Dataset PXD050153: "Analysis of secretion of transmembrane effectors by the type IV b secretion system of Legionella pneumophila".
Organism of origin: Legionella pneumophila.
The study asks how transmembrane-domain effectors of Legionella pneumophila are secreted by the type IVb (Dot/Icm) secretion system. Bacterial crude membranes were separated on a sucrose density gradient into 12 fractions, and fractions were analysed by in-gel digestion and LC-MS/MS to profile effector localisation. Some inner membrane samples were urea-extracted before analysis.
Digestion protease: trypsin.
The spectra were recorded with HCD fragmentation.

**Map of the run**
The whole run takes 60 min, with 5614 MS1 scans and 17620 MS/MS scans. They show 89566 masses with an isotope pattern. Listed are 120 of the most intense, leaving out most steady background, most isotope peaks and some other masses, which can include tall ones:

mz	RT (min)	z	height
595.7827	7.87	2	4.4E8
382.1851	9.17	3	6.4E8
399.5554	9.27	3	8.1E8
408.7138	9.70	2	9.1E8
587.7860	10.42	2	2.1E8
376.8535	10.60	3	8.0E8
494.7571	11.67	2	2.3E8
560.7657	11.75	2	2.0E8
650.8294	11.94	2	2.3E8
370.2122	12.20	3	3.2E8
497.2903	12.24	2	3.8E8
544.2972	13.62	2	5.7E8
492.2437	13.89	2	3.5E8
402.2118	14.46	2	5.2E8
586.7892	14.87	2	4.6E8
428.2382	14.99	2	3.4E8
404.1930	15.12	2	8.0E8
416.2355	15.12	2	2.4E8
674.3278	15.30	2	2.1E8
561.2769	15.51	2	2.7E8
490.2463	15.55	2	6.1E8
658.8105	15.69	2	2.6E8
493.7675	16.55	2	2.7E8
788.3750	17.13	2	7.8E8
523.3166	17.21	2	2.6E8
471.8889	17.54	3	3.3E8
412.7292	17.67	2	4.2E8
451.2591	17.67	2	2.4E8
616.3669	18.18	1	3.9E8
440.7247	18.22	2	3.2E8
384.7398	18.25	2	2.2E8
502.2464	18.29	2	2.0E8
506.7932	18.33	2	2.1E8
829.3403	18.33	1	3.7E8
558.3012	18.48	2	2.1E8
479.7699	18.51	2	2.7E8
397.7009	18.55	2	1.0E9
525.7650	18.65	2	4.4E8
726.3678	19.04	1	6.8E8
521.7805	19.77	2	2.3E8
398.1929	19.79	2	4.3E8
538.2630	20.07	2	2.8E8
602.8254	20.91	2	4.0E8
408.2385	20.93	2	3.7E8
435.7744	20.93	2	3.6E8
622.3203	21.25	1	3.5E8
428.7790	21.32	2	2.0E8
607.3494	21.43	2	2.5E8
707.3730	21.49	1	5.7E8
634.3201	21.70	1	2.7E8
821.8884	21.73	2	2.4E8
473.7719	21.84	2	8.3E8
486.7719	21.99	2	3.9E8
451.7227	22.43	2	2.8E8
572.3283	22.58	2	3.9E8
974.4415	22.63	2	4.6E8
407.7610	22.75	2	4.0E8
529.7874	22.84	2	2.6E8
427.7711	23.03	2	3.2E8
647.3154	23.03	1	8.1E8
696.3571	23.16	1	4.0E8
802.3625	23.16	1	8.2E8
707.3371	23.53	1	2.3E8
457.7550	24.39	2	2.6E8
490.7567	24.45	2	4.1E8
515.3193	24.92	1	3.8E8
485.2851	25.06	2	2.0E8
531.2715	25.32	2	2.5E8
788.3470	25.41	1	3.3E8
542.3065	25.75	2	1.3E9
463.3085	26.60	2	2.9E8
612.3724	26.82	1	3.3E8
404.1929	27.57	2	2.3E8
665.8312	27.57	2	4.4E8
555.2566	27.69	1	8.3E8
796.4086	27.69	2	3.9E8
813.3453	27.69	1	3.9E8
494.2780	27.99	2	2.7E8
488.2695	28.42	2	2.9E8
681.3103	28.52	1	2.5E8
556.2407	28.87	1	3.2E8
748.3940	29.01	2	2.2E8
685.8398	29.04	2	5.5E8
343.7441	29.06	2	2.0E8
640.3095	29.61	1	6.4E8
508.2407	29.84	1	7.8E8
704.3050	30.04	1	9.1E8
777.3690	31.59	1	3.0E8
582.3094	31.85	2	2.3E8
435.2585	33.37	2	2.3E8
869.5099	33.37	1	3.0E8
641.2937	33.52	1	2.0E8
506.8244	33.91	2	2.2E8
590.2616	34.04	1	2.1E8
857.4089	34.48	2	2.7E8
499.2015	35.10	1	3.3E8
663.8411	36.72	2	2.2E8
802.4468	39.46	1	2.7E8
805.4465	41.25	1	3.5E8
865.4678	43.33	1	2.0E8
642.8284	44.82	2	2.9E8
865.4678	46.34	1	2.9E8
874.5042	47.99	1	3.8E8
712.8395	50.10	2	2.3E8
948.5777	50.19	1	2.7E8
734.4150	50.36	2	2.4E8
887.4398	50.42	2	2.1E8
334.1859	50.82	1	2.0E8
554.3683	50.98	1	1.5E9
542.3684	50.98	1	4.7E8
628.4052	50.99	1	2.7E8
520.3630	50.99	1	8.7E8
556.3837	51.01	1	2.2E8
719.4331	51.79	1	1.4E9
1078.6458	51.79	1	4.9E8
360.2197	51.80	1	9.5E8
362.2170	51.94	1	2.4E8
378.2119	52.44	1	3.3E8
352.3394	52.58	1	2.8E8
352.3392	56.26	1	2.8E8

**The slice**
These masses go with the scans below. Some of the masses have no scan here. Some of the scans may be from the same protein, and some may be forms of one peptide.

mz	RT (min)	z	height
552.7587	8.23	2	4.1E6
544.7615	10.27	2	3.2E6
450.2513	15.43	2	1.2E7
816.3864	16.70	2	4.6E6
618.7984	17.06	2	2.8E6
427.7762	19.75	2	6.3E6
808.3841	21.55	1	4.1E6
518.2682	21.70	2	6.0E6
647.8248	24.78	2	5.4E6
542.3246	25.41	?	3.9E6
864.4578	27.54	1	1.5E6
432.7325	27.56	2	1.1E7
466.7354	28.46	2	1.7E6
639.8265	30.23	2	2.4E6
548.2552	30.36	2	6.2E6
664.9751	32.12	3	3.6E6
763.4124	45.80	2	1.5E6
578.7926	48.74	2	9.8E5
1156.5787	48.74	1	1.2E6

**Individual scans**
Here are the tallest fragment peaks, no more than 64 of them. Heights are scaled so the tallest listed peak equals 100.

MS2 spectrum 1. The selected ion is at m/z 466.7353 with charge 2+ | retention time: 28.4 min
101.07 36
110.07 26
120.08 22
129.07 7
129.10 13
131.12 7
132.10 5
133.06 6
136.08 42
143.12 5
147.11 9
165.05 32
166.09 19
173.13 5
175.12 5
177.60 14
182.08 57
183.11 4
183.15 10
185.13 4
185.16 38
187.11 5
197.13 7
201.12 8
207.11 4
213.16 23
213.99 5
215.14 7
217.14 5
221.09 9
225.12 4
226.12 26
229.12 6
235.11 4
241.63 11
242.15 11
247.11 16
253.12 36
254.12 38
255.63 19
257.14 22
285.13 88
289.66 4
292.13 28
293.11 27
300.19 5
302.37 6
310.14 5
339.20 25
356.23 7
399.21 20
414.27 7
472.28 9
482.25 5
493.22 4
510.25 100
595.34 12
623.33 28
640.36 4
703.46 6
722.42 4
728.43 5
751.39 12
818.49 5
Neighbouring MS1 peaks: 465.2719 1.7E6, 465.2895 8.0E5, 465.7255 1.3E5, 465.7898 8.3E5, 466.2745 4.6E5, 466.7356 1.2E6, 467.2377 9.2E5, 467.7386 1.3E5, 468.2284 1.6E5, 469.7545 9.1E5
Assignments: y1+ = 182.08, y2+ = 310.14, b2+ = 285.13, b4+ = 510.25, b4++ = 255.63, b5+ = 623.33, b6+ = 751.39, y2-H2O+ = 292.13, y2-NH3+ = 293.11, b4-NH3+ = 493.22, a2+ = 257.14, a4+ = 482.25, a5+ = 595.34, int PQ = 226.12, int QL = 242.15, int PQL = 339.20, Imm-Q = 101.07, Imm-H = 110.07, Imm-F = 120.08, Imm-Y = 136.08
Putative IDs:
#1 HFPQLQY (85%)
#2 another sequence or form (15%)
From: Uncharacterized protein (Q9RDZ1)

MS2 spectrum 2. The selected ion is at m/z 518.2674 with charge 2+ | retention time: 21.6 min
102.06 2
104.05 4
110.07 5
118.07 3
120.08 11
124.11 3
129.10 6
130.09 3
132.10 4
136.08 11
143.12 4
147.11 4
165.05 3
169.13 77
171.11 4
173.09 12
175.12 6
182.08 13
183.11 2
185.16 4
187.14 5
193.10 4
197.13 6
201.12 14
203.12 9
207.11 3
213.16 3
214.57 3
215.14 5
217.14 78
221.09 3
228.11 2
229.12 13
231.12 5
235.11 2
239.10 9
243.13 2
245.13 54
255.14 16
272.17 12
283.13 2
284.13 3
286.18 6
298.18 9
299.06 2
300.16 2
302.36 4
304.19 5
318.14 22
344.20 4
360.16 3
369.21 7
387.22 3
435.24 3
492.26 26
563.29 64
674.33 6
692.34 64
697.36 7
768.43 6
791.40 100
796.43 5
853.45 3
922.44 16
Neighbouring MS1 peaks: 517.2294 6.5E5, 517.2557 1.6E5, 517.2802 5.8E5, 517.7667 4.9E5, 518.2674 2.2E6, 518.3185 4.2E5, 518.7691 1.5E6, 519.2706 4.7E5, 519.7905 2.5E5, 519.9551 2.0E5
Assignments: y1+ = 175.12, y2+ = 272.17, y3+ = 435.24, y4+ = 492.26, y5+ = 563.29, y6+ = 692.34, y7+ = 791.40, y8+ = 922.44, b2+ = 245.13, b3+ = 344.20, y2-NH3+ = 255.14, y6-H2O+ = 674.33, a2+ = 217.14, int GY-CO = 193.10, int VE-CO = 201.12, int MV-CO = 203.12, int GY = 221.09, int VE = 229.12, int MV = 231.12, int VEA = 300.16, int GYP = 318.14, int MVE = 360.16, Imm-E = 102.06, Imm-M = 104.05, Imm-Y = 136.08
Putative IDs:
#1 LMVEAGYPR (99%)
From: ABC transporter substrate-binding protein (JBJ86_05115, A0AAN5PFL1)

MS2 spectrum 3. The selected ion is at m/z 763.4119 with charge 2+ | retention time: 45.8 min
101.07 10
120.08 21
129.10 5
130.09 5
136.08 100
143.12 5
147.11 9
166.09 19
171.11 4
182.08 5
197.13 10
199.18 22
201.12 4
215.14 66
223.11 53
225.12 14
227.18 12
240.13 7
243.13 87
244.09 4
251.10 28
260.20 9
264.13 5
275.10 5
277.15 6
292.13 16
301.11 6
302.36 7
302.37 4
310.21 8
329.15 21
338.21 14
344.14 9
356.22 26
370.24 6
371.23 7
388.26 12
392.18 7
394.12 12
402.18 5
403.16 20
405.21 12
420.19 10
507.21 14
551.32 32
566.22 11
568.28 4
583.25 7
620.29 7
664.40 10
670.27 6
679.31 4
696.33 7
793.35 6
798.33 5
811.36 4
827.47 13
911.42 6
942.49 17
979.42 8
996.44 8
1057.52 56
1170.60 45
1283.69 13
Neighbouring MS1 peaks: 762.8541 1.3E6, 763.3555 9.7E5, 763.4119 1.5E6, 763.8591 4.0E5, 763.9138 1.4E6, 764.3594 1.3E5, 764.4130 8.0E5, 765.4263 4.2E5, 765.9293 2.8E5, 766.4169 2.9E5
Assignments: y1+ = 147.11, y2+ = 260.20, y3+ = 388.26, y4+ = 551.32, y5+ = 664.40, y6+ = 827.47, y7+ = 942.49, y8+ = 1057.52, y9+ = 1170.60, y10+ = 1283.69, b2+ = 243.13, b3+ = 356.22, y1-H2O+ = 129.10, y1-NH3+ = 130.09, y3-H2O+ = 370.24, y3-NH3+ = 371.23, b2-H2O+ = 225.12, b3-H2O+ = 338.21, a2+ = 215.14, int LI-CO = 199.18, int LI = 227.18, int YQ-CO = 264.13, int YI = 277.15, int YQ = 292.13, int IDD = 344.14, int DYI = 392.18, int DDY = 394.12, int IYQ = 405.21, int IDDY = 507.21, int YIYQ = 568.28, Imm-Q = 101.07, Imm-Y = 136.08
Putative IDs:
#1 ELIIDDYIYQIK (99%)
From: ABC transporter substrate-binding protein (JBJ86_05115, A0AAN5PFL1)

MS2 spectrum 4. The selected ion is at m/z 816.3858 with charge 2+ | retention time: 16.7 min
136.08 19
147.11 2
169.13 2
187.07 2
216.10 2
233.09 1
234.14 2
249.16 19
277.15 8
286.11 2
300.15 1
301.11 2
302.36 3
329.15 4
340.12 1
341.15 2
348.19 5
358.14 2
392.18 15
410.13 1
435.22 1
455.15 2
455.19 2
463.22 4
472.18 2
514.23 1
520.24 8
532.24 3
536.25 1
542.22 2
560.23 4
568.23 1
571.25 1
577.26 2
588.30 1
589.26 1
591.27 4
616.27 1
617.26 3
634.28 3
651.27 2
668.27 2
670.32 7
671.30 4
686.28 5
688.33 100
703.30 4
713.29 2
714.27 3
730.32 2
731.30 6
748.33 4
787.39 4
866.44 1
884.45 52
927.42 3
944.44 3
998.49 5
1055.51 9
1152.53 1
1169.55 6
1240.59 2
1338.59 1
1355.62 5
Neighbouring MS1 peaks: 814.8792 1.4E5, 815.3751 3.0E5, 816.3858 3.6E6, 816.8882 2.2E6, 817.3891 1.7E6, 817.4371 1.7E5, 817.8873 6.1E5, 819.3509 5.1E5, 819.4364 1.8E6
Assignments: y1+ = 147.11, y2+ = 234.14, y3+ = 348.19, y5+ = 520.24, y6+ = 591.27, y7+ = 688.33, y8+ = 787.39, y9+ = 884.45, y10+ = 998.49, y11+ = 1055.51, y13+ = 1240.59, y14+ = 1355.62, b2+ = 277.15, b3+ = 392.18, b4+ = 463.22, b5+ = 577.26, b6+ = 634.28, b7+ = 748.33, b9+ = 944.44, b12+ = 1169.55, y7-H2O+ = 670.32, y7-NH3+ = 671.30, y9-H2O+ = 866.44, y14-NH3+ = 1338.59, b5-NH3+ = 560.23, b6-H2O+ = 616.27, b6-NH3+ = 617.26, b7-H2O+ = 730.32, b7-NH3+ = 731.30, b9-NH3+ = 927.42, b12-NH3+ = 1152.53, a2+ = 249.16, a4+ = 435.22, int DA = 187.07, int NGN = 286.11, int LDA = 300.15, int DAN = 301.11, int PAGD = 341.15, int DANG = 358.14, int PAGDN = 455.19, int PAGDNS = 542.22, Imm-Y = 136.08
Putative IDs:
#1 YLDANGNPVPAGDNSK (99%)
From: ABC transporter substrate-binding protein (JBJ86_05115, A0AAN5PFL1)

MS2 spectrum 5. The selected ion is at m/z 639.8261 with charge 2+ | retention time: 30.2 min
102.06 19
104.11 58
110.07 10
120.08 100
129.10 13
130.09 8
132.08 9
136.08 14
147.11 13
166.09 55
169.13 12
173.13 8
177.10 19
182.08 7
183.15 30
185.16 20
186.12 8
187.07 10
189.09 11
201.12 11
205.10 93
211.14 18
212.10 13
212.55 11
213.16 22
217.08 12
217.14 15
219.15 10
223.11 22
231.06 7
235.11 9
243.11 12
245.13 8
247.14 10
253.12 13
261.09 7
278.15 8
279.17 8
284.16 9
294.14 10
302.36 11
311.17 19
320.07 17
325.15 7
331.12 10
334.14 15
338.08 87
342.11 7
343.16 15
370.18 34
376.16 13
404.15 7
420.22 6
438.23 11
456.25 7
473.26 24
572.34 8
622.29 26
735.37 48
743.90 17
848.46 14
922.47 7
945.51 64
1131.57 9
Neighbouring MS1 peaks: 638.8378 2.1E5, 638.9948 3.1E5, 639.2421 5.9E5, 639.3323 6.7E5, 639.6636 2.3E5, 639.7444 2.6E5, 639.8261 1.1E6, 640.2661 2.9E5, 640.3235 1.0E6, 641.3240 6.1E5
Assignments: y1+ = 147.11, y2+ = 278.15, y5+ = 622.29, y6+ = 735.37, y7+ = 848.46, y8+ = 945.51, y8++ = 473.26, y10+ = 1131.57, b2+ = 205.10, b3+ = 334.14, y1-H2O+ = 129.10, y1-NH3+ = 130.09, a2+ = 177.10, Imm-E = 102.06, Imm-F = 120.08
Putative IDs:
#1 FGEPILSQEMK (99%)
From: ABC transporter substrate-binding protein (JBJ86_05115, A0AAN5PFL1)

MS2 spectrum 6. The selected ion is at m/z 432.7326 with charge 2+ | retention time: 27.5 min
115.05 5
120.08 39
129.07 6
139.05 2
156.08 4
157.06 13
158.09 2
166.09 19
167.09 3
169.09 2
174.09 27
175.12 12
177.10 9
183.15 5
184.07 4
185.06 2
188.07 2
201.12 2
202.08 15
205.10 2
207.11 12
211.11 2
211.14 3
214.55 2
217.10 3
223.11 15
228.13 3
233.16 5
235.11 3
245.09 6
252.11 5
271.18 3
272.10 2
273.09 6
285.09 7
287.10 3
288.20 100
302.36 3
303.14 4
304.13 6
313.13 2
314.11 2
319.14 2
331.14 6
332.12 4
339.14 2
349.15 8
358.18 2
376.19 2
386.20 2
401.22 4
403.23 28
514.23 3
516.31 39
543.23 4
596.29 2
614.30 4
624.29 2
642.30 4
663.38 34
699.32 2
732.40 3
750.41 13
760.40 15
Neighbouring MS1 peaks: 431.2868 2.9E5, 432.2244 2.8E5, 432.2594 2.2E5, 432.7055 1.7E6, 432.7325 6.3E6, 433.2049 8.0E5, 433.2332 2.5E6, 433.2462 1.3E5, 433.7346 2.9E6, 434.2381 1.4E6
Assignments: y1+ = 175.12, y2+ = 288.20, y3+ = 403.23, y4+ = 516.31, y5+ = 663.38, y6+ = 750.41, b2+ = 202.08, b3+ = 349.15, y1-NH3+ = 158.09, y2-NH3+ = 271.18, y3-NH3+ = 386.20, y6-H2O+ = 732.40, b2-H2O+ = 184.07, b2-NH3+ = 185.06, b3-H2O+ = 331.14, b3-NH3+ = 332.12, a2+ = 174.09, int SF-CO = 207.11, int SF-H2O = 217.10, int SF = 235.11, int FID = 376.19, Imm-F = 120.08
Putative IDs:
#1 NSFIDLR (99%)
From: ABC transporter substrate-binding protein (JBJ86_05115, A0AAN5PFL1)

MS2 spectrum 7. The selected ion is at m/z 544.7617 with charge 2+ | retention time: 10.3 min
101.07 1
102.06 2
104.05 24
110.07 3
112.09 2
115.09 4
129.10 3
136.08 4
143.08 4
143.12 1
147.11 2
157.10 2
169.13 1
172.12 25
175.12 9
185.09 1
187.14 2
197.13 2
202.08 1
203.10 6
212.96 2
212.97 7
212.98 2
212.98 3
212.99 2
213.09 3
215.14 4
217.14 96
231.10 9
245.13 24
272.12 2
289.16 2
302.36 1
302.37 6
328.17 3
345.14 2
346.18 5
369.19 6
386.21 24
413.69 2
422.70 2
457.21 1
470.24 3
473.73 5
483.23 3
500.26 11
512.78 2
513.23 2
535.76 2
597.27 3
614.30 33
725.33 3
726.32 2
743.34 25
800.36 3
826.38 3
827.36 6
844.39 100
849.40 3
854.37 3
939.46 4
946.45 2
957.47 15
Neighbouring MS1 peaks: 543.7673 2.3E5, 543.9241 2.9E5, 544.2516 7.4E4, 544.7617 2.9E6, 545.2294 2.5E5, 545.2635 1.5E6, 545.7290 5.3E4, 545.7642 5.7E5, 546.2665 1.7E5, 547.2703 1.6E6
Assignments: y1+ = 175.12, y2+ = 289.16, y3+ = 386.21, y4+ = 500.26, y5+ = 614.30, y6+ = 743.34, y7+ = 844.39, y7++ = 422.70, y8+ = 957.47, b2+ = 245.13, b3+ = 346.18, b7+ = 800.36, y3-NH3+ = 369.19, y4-NH3+ = 483.23, y5-NH3+ = 597.27, y6-H2O+ = 725.33, y6-NH3+ = 726.32, y7-H2O+ = 826.38, y7-NH3+ = 827.36, y7-H2O++ = 413.69, y8-H2O+ = 939.46, y8-H2O++ = 470.24, b3-H2O+ = 328.17, b4-H2O+ = 457.21, a2+ = 217.14, p-H2O++ = 535.76, int LT-CO = 187.14, int LT-H2O = 197.13, int TE-CO = 203.10, int TE-H2O = 213.09, int LT = 215.14, int TE = 231.10, int TEN = 345.14, Imm-E = 102.06, Imm-M = 104.05, Imm-R-NH3 = 112.09
Putative IDs:
#1 MLTENNPNR (99%)
From: ABC transporter substrate-binding protein (JBJ86_05115, A0AAN5PFL1)

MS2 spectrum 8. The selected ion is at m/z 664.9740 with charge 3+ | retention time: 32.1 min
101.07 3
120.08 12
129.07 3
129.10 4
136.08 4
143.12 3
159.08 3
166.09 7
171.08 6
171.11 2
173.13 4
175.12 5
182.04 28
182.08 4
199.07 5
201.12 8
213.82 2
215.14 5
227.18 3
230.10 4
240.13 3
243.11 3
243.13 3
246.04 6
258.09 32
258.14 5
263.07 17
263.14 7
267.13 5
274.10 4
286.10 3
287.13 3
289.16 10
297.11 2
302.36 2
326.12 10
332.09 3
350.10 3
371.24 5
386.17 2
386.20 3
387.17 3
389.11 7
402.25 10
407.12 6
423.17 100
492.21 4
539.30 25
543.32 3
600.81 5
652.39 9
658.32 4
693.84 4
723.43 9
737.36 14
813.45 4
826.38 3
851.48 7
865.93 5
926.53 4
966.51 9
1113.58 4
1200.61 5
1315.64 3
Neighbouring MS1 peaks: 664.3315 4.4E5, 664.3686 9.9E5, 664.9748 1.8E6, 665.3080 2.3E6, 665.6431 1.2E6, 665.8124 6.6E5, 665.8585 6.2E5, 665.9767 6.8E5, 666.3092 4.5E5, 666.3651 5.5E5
Assignments: y1+ = 175.12, y2+ = 289.16, y3+ = 402.25, y4+ = 539.30, y5+ = 652.39, y6+ = 723.43, y7+ = 851.48, y8+ = 966.51, y9+ = 1113.58, y10+ = 1200.61, y10++ = 600.81, y11+ = 1315.64, y11++ = 658.32, y12++ = 693.84, y13++ = 737.36, y16++ = 865.93, b2+ = 263.07, b3+ = 350.10, b4+ = 407.12, b2-CH4SO+ = 199.07, b3-CH4SO+ = 286.10, b3-H2O+ = 332.09, b4-H2O+ = 389.11, int SGI-H2O = 240.13, int SGI = 258.14, int SAD = 274.10, Imm-Q = 101.07, Imm-F = 120.08
Putative IDs:
#1 DM(ox)SGISADSFDQAIHINR (99%)
From: ABC transporter substrate-binding protein (JBJ86_05115, A0AAN5PFL1)

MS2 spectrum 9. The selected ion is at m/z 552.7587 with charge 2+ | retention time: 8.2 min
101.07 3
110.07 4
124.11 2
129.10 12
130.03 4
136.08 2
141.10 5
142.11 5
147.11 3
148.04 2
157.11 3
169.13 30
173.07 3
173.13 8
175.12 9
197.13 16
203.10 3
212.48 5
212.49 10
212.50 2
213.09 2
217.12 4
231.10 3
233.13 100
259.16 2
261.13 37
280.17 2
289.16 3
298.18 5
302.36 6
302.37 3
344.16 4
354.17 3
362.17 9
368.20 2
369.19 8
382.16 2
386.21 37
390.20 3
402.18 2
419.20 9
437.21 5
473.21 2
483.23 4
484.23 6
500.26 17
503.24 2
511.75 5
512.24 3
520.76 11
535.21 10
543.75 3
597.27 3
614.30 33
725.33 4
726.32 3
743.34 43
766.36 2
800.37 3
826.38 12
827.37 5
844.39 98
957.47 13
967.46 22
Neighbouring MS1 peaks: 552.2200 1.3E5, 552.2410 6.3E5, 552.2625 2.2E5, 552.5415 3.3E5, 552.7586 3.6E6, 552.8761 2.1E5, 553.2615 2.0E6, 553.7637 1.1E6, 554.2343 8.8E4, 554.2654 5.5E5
Relative to scan 7, the neutral mass is about 15.99 Da heavier. Recurring here: scan 7's y1+, y2+, y3+, y4+, y5+, y6+, y7+ and y8+. Shifted by that mass: scan 7's b2+ to 261.13, b3+ to 362.17.
Assignments: y1+ = 175.12, y2+ = 289.16, y3+ = 386.21, y4+ = 500.26, y5+ = 614.30, y6+ = 743.34, y7+ = 844.39, y8+ = 957.47, b2+ = 261.13, b3+ = 362.17, y1-H2O+ = 157.11, y3-H2O+ = 368.20, y3-NH3+ = 369.19, y4-NH3+ = 483.23, y5-NH3+ = 597.27, y6-H2O+ = 725.33, y6-NH3+ = 726.32, y7-H2O+ = 826.38, y7-NH3+ = 827.37, b2-CH4SO+ = 197.13, b3-CH4SO+ = 298.18, b3-H2O+ = 344.16, b4-H2O+ = 473.21, a2+ = 233.13, p-CH4SO++ = 520.76, p-H2O++ = 543.75, int TE-CO = 203.10, int TE-H2O = 213.09, int TE = 231.10
Putative IDs:
#1 M(ox)LTENNPNR (99%)
From: ABC transporter substrate-binding protein (JBJ86_05115, A0AAN5PFL1)

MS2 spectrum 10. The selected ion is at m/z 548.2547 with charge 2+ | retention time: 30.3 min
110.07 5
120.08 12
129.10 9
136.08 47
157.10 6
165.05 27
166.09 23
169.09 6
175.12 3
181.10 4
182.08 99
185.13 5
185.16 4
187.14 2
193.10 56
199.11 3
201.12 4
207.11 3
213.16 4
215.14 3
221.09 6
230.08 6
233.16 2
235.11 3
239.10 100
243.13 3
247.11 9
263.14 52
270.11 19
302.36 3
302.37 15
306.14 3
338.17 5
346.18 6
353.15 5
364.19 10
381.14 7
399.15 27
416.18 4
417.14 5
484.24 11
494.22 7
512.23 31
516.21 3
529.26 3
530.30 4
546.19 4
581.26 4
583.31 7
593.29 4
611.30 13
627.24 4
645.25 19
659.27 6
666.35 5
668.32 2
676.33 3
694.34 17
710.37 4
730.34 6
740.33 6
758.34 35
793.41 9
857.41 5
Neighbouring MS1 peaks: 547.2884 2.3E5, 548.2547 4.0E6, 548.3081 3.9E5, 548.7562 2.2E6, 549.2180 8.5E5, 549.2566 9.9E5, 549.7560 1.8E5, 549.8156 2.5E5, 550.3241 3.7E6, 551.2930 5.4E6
Assignments: nothing assigned
Putative IDs: no reliable match

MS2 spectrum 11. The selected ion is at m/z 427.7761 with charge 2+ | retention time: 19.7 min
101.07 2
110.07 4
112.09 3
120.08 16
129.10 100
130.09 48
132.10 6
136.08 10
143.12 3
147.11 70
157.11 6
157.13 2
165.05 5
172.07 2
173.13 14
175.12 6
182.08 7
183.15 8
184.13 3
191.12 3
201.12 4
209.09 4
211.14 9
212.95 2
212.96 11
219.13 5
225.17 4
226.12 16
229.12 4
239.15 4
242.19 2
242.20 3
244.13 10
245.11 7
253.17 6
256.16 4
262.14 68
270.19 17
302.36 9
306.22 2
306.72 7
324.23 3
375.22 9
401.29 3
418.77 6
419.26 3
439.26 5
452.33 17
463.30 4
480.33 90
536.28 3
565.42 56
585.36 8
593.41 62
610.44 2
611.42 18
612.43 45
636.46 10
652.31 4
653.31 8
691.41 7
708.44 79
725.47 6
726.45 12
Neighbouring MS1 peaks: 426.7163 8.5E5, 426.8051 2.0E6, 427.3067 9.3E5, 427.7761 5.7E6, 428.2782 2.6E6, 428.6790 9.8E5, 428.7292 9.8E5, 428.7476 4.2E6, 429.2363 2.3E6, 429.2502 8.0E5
Assignments: y1+ = 147.11, y2+ = 262.14, y3+ = 375.22, y5+ = 585.36, b2+ = 270.19, b4+ = 480.33, b5+ = 593.41, b6+ = 708.44, y1-H2O+ = 129.10, y1-NH3+ = 130.09, y2-H2O+ = 244.13, y2-NH3+ = 245.11, b2-NH3+ = 253.17, b4-NH3+ = 463.30, b6-NH3+ = 691.41, a2+ = 242.20, a4+ = 452.33, a5+ = 565.42, p-H2O++ = 418.77, p-NH3++ = 419.26, int LP-CO = 183.15, int ID-CO = 201.12, int LP = 211.14, int ID = 229.12, int LPL = 324.23, int PLID = 439.26, Imm-R-NH3 = 112.09
Putative IDs:
#1 RLPLIDK (98%)
From: ABC transporter substrate-binding protein (JBJ86_05115, A0AAN5PFL1)

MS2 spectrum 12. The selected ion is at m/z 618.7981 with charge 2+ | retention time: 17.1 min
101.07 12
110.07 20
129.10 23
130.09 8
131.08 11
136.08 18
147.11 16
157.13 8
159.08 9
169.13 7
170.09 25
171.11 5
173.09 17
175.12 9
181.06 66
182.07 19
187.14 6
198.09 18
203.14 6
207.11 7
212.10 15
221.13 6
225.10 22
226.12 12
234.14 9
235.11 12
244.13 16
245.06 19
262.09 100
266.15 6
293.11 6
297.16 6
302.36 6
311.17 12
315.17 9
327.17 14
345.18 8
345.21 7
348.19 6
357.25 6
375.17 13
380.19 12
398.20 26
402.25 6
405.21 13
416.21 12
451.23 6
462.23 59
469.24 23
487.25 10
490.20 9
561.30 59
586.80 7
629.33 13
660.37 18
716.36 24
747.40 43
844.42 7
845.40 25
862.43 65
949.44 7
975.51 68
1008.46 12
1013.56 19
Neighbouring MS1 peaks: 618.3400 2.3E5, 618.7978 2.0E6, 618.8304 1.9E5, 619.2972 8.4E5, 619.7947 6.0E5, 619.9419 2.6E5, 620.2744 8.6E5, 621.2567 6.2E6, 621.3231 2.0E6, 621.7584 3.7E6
Assignments: y1+ = 147.11, y2+ = 234.14, y3+ = 348.19, y4+ = 405.21, y5+ = 462.23, y6+ = 561.30, y7+ = 660.37, y8+ = 747.40, y9+ = 862.43, y10+ = 975.51, b2+ = 262.09, b3+ = 375.17, b4+ = 490.20, y1-H2O+ = 129.10, y1-NH3+ = 130.09, y9-H2O+ = 844.42, y9-NH3+ = 845.40, b2-CH4SO+ = 198.09, b2-NH3+ = 245.06, b3-CH4SO+ = 311.17, p-CH4SO++ = 586.80
Putative IDs:
#1 NM(ox)LDSVVGGNSK (99%)
From: ABC transporter substrate-binding protein (JBJ86_05115, A0AAN5PFL1)

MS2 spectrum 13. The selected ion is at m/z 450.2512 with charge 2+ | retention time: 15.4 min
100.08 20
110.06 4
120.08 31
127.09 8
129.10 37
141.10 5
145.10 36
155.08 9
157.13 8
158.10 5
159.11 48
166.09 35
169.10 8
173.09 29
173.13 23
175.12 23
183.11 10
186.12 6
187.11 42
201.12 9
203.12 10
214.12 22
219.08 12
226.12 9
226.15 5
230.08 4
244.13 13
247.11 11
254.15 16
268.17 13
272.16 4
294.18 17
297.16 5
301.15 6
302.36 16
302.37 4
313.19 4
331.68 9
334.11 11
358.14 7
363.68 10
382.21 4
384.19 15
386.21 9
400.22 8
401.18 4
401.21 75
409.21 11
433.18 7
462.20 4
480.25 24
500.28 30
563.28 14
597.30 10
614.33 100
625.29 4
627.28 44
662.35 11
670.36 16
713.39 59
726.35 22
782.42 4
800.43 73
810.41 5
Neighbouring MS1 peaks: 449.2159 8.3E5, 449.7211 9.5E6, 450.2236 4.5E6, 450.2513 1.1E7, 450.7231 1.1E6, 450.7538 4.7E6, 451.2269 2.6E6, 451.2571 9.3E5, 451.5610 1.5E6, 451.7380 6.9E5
Assignments: y1+ = 175.12, y3+ = 401.21, y4+ = 500.28, y5+ = 614.33, y6+ = 713.39, y7+ = 800.43, b2+ = 187.11, b4+ = 400.22, y3-NH3+ = 384.19, y5-NH3+ = 597.30, y7-H2O+ = 782.42, b2-H2O+ = 169.10, b3-H2O+ = 268.17, b4-H2O+ = 382.21, a2+ = 159.11, int VN-CO = 186.12, int VN = 214.12, int SVN = 301.15, int VNV = 313.19
Putative IDs:
#1 VSVNVPER (99%)
From: ABC transporter substrate-binding protein (JBJ86_05115, A0AAN5PFL1)

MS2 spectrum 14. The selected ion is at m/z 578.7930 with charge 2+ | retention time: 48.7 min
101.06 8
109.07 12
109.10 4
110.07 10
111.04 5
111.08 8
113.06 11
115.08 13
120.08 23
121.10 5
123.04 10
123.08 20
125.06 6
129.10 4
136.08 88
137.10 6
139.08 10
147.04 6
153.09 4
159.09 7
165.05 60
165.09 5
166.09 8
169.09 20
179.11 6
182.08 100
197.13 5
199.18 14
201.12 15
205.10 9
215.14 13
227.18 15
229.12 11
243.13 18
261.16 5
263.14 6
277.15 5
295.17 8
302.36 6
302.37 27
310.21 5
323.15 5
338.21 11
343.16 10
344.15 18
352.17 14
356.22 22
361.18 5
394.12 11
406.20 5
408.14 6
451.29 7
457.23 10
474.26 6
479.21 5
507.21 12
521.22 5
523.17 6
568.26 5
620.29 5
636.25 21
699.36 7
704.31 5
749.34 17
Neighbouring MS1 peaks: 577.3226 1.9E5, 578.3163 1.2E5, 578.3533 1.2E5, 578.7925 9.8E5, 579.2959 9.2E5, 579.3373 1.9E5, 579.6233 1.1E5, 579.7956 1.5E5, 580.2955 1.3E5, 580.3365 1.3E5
Compared with scan 3, this peptide measures about 369.24 Da lighter. Recurring here: scan 3's b2+ and b3+. Shifted by that mass: that scan's y4+ to 182.08 (y1+ here), y5+ to 295.17 (y2+ here).
Assignments: y1+ = 182.08, y2+ = 295.17, b2+ = 243.13, b3+ = 356.22, b6+ = 699.36, y2-H2O+ = 277.15, b3-H2O+ = 338.21, b4-H2O+ = 451.29, a2+ = 215.14, int IDD = 344.15, int DDY = 394.12, int IIDD = 457.23, int IDDY = 507.21, Imm-Y = 136.08
Putative IDs:
#1 ELIIDDYIY (99%)
From: ABC transporter substrate-binding protein (JBJ86_05115, A0AAN5PFL1)

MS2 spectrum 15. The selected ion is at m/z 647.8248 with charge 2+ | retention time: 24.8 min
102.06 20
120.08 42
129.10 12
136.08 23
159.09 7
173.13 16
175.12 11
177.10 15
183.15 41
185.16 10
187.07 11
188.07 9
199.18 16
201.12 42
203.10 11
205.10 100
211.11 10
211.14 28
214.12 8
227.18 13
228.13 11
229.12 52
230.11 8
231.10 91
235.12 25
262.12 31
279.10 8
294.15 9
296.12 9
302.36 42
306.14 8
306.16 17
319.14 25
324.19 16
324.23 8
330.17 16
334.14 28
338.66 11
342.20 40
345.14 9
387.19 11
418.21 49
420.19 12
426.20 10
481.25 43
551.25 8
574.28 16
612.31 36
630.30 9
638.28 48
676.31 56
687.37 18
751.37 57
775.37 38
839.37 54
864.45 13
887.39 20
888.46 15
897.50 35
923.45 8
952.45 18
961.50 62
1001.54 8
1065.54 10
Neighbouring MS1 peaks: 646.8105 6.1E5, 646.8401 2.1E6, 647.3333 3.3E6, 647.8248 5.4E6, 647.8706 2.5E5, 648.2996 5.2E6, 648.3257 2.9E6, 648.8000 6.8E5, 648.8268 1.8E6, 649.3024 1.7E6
Compared with scan 5, this peptide measures about 16.00 Da heavier. The peaks in common include that scan's b2+ and b3+. Moved by the same mass: scan 5's y2+ to 294.15, y5+ to 638.28, y6+ to 751.37, y7+ to 864.45, y8+ to 961.50.
Assignments: y2+ = 294.15, y4+ = 551.25, y5+ = 638.28, y6+ = 751.37, y7+ = 864.45, y8+ = 961.50, y8++ = 481.25, y10++ = 574.28, b2+ = 205.10, b3+ = 334.14, y1-H2O+ = 129.10, y6-CH4SO+ = 687.37, y8-CH4SO+ = 897.50, a2+ = 177.10, a3+ = 306.14, int PIL = 324.23, int SQE = 345.14, Imm-E = 102.06, Imm-F = 120.08
Putative IDs:
#1 FGEPILSQEM(ox)K (99%)
From: ABC transporter substrate-binding protein (JBJ86_05115, A0AAN5PFL1)

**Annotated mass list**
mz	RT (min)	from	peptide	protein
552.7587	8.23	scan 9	M(ox)LTENNPNR	ABC transporter substrate-binding protein (A0AAN5PFL1)
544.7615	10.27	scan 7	MLTENNPNR	ABC transporter substrate-binding protein (A0AAN5PFL1)
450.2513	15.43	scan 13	VSVNVPER	ABC transporter substrate-binding protein (A0AAN5PFL1)
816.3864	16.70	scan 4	YLDANGNPVPAGDNSK	ABC transporter substrate-binding protein (A0AAN5PFL1)
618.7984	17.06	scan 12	NM(ox)LDSVVGGNSK	ABC transporter substrate-binding protein (A0AAN5PFL1)
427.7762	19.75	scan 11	RLPLIDK	ABC transporter substrate-binding protein (A0AAN5PFL1)
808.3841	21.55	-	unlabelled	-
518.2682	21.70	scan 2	LMVEAGYPR	ABC transporter substrate-binding protein (A0AAN5PFL1)
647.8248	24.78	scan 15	FGEPILSQEM(ox)K	ABC transporter substrate-binding protein (A0AAN5PFL1)
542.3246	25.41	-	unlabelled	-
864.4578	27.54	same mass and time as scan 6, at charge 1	NSFIDLR	ABC transporter substrate-binding protein (A0AAN5PFL1)
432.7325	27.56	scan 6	NSFIDLR	ABC transporter substrate-binding protein (A0AAN5PFL1)
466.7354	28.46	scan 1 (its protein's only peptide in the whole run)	HFPQLQY	Uncharacterized protein (Q9RDZ1) (rests on one peptide)
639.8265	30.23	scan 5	FGEPILSQEMK	ABC transporter substrate-binding protein (A0AAN5PFL1)
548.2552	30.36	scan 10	unlabelled	-
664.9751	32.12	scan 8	DM(ox)SGISADSFDQAIHINR	ABC transporter substrate-binding protein (A0AAN5PFL1)
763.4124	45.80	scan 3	ELIIDDYIYQIK	ABC transporter substrate-binding protein (A0AAN5PFL1)
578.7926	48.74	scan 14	ELIIDDYIY	ABC transporter substrate-binding protein (A0AAN5PFL1)
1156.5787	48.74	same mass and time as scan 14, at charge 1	ELIIDDYIY	ABC transporter substrate-binding protein (A0AAN5PFL1)

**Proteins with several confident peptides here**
- Scans 2, 3, 4, 5, 6, 7, 8, 9, 11, 12, 13, 14 and 15: 11 peptides of ABC transporter substrate-binding protein (JBJ86_05115, A0AAN5PFL1). These scans cover residues 99-114, 172-183, 220-226, 295-303, 338-344, 366-394, 414-425, 496-504 and 673-680 of its 727 residues.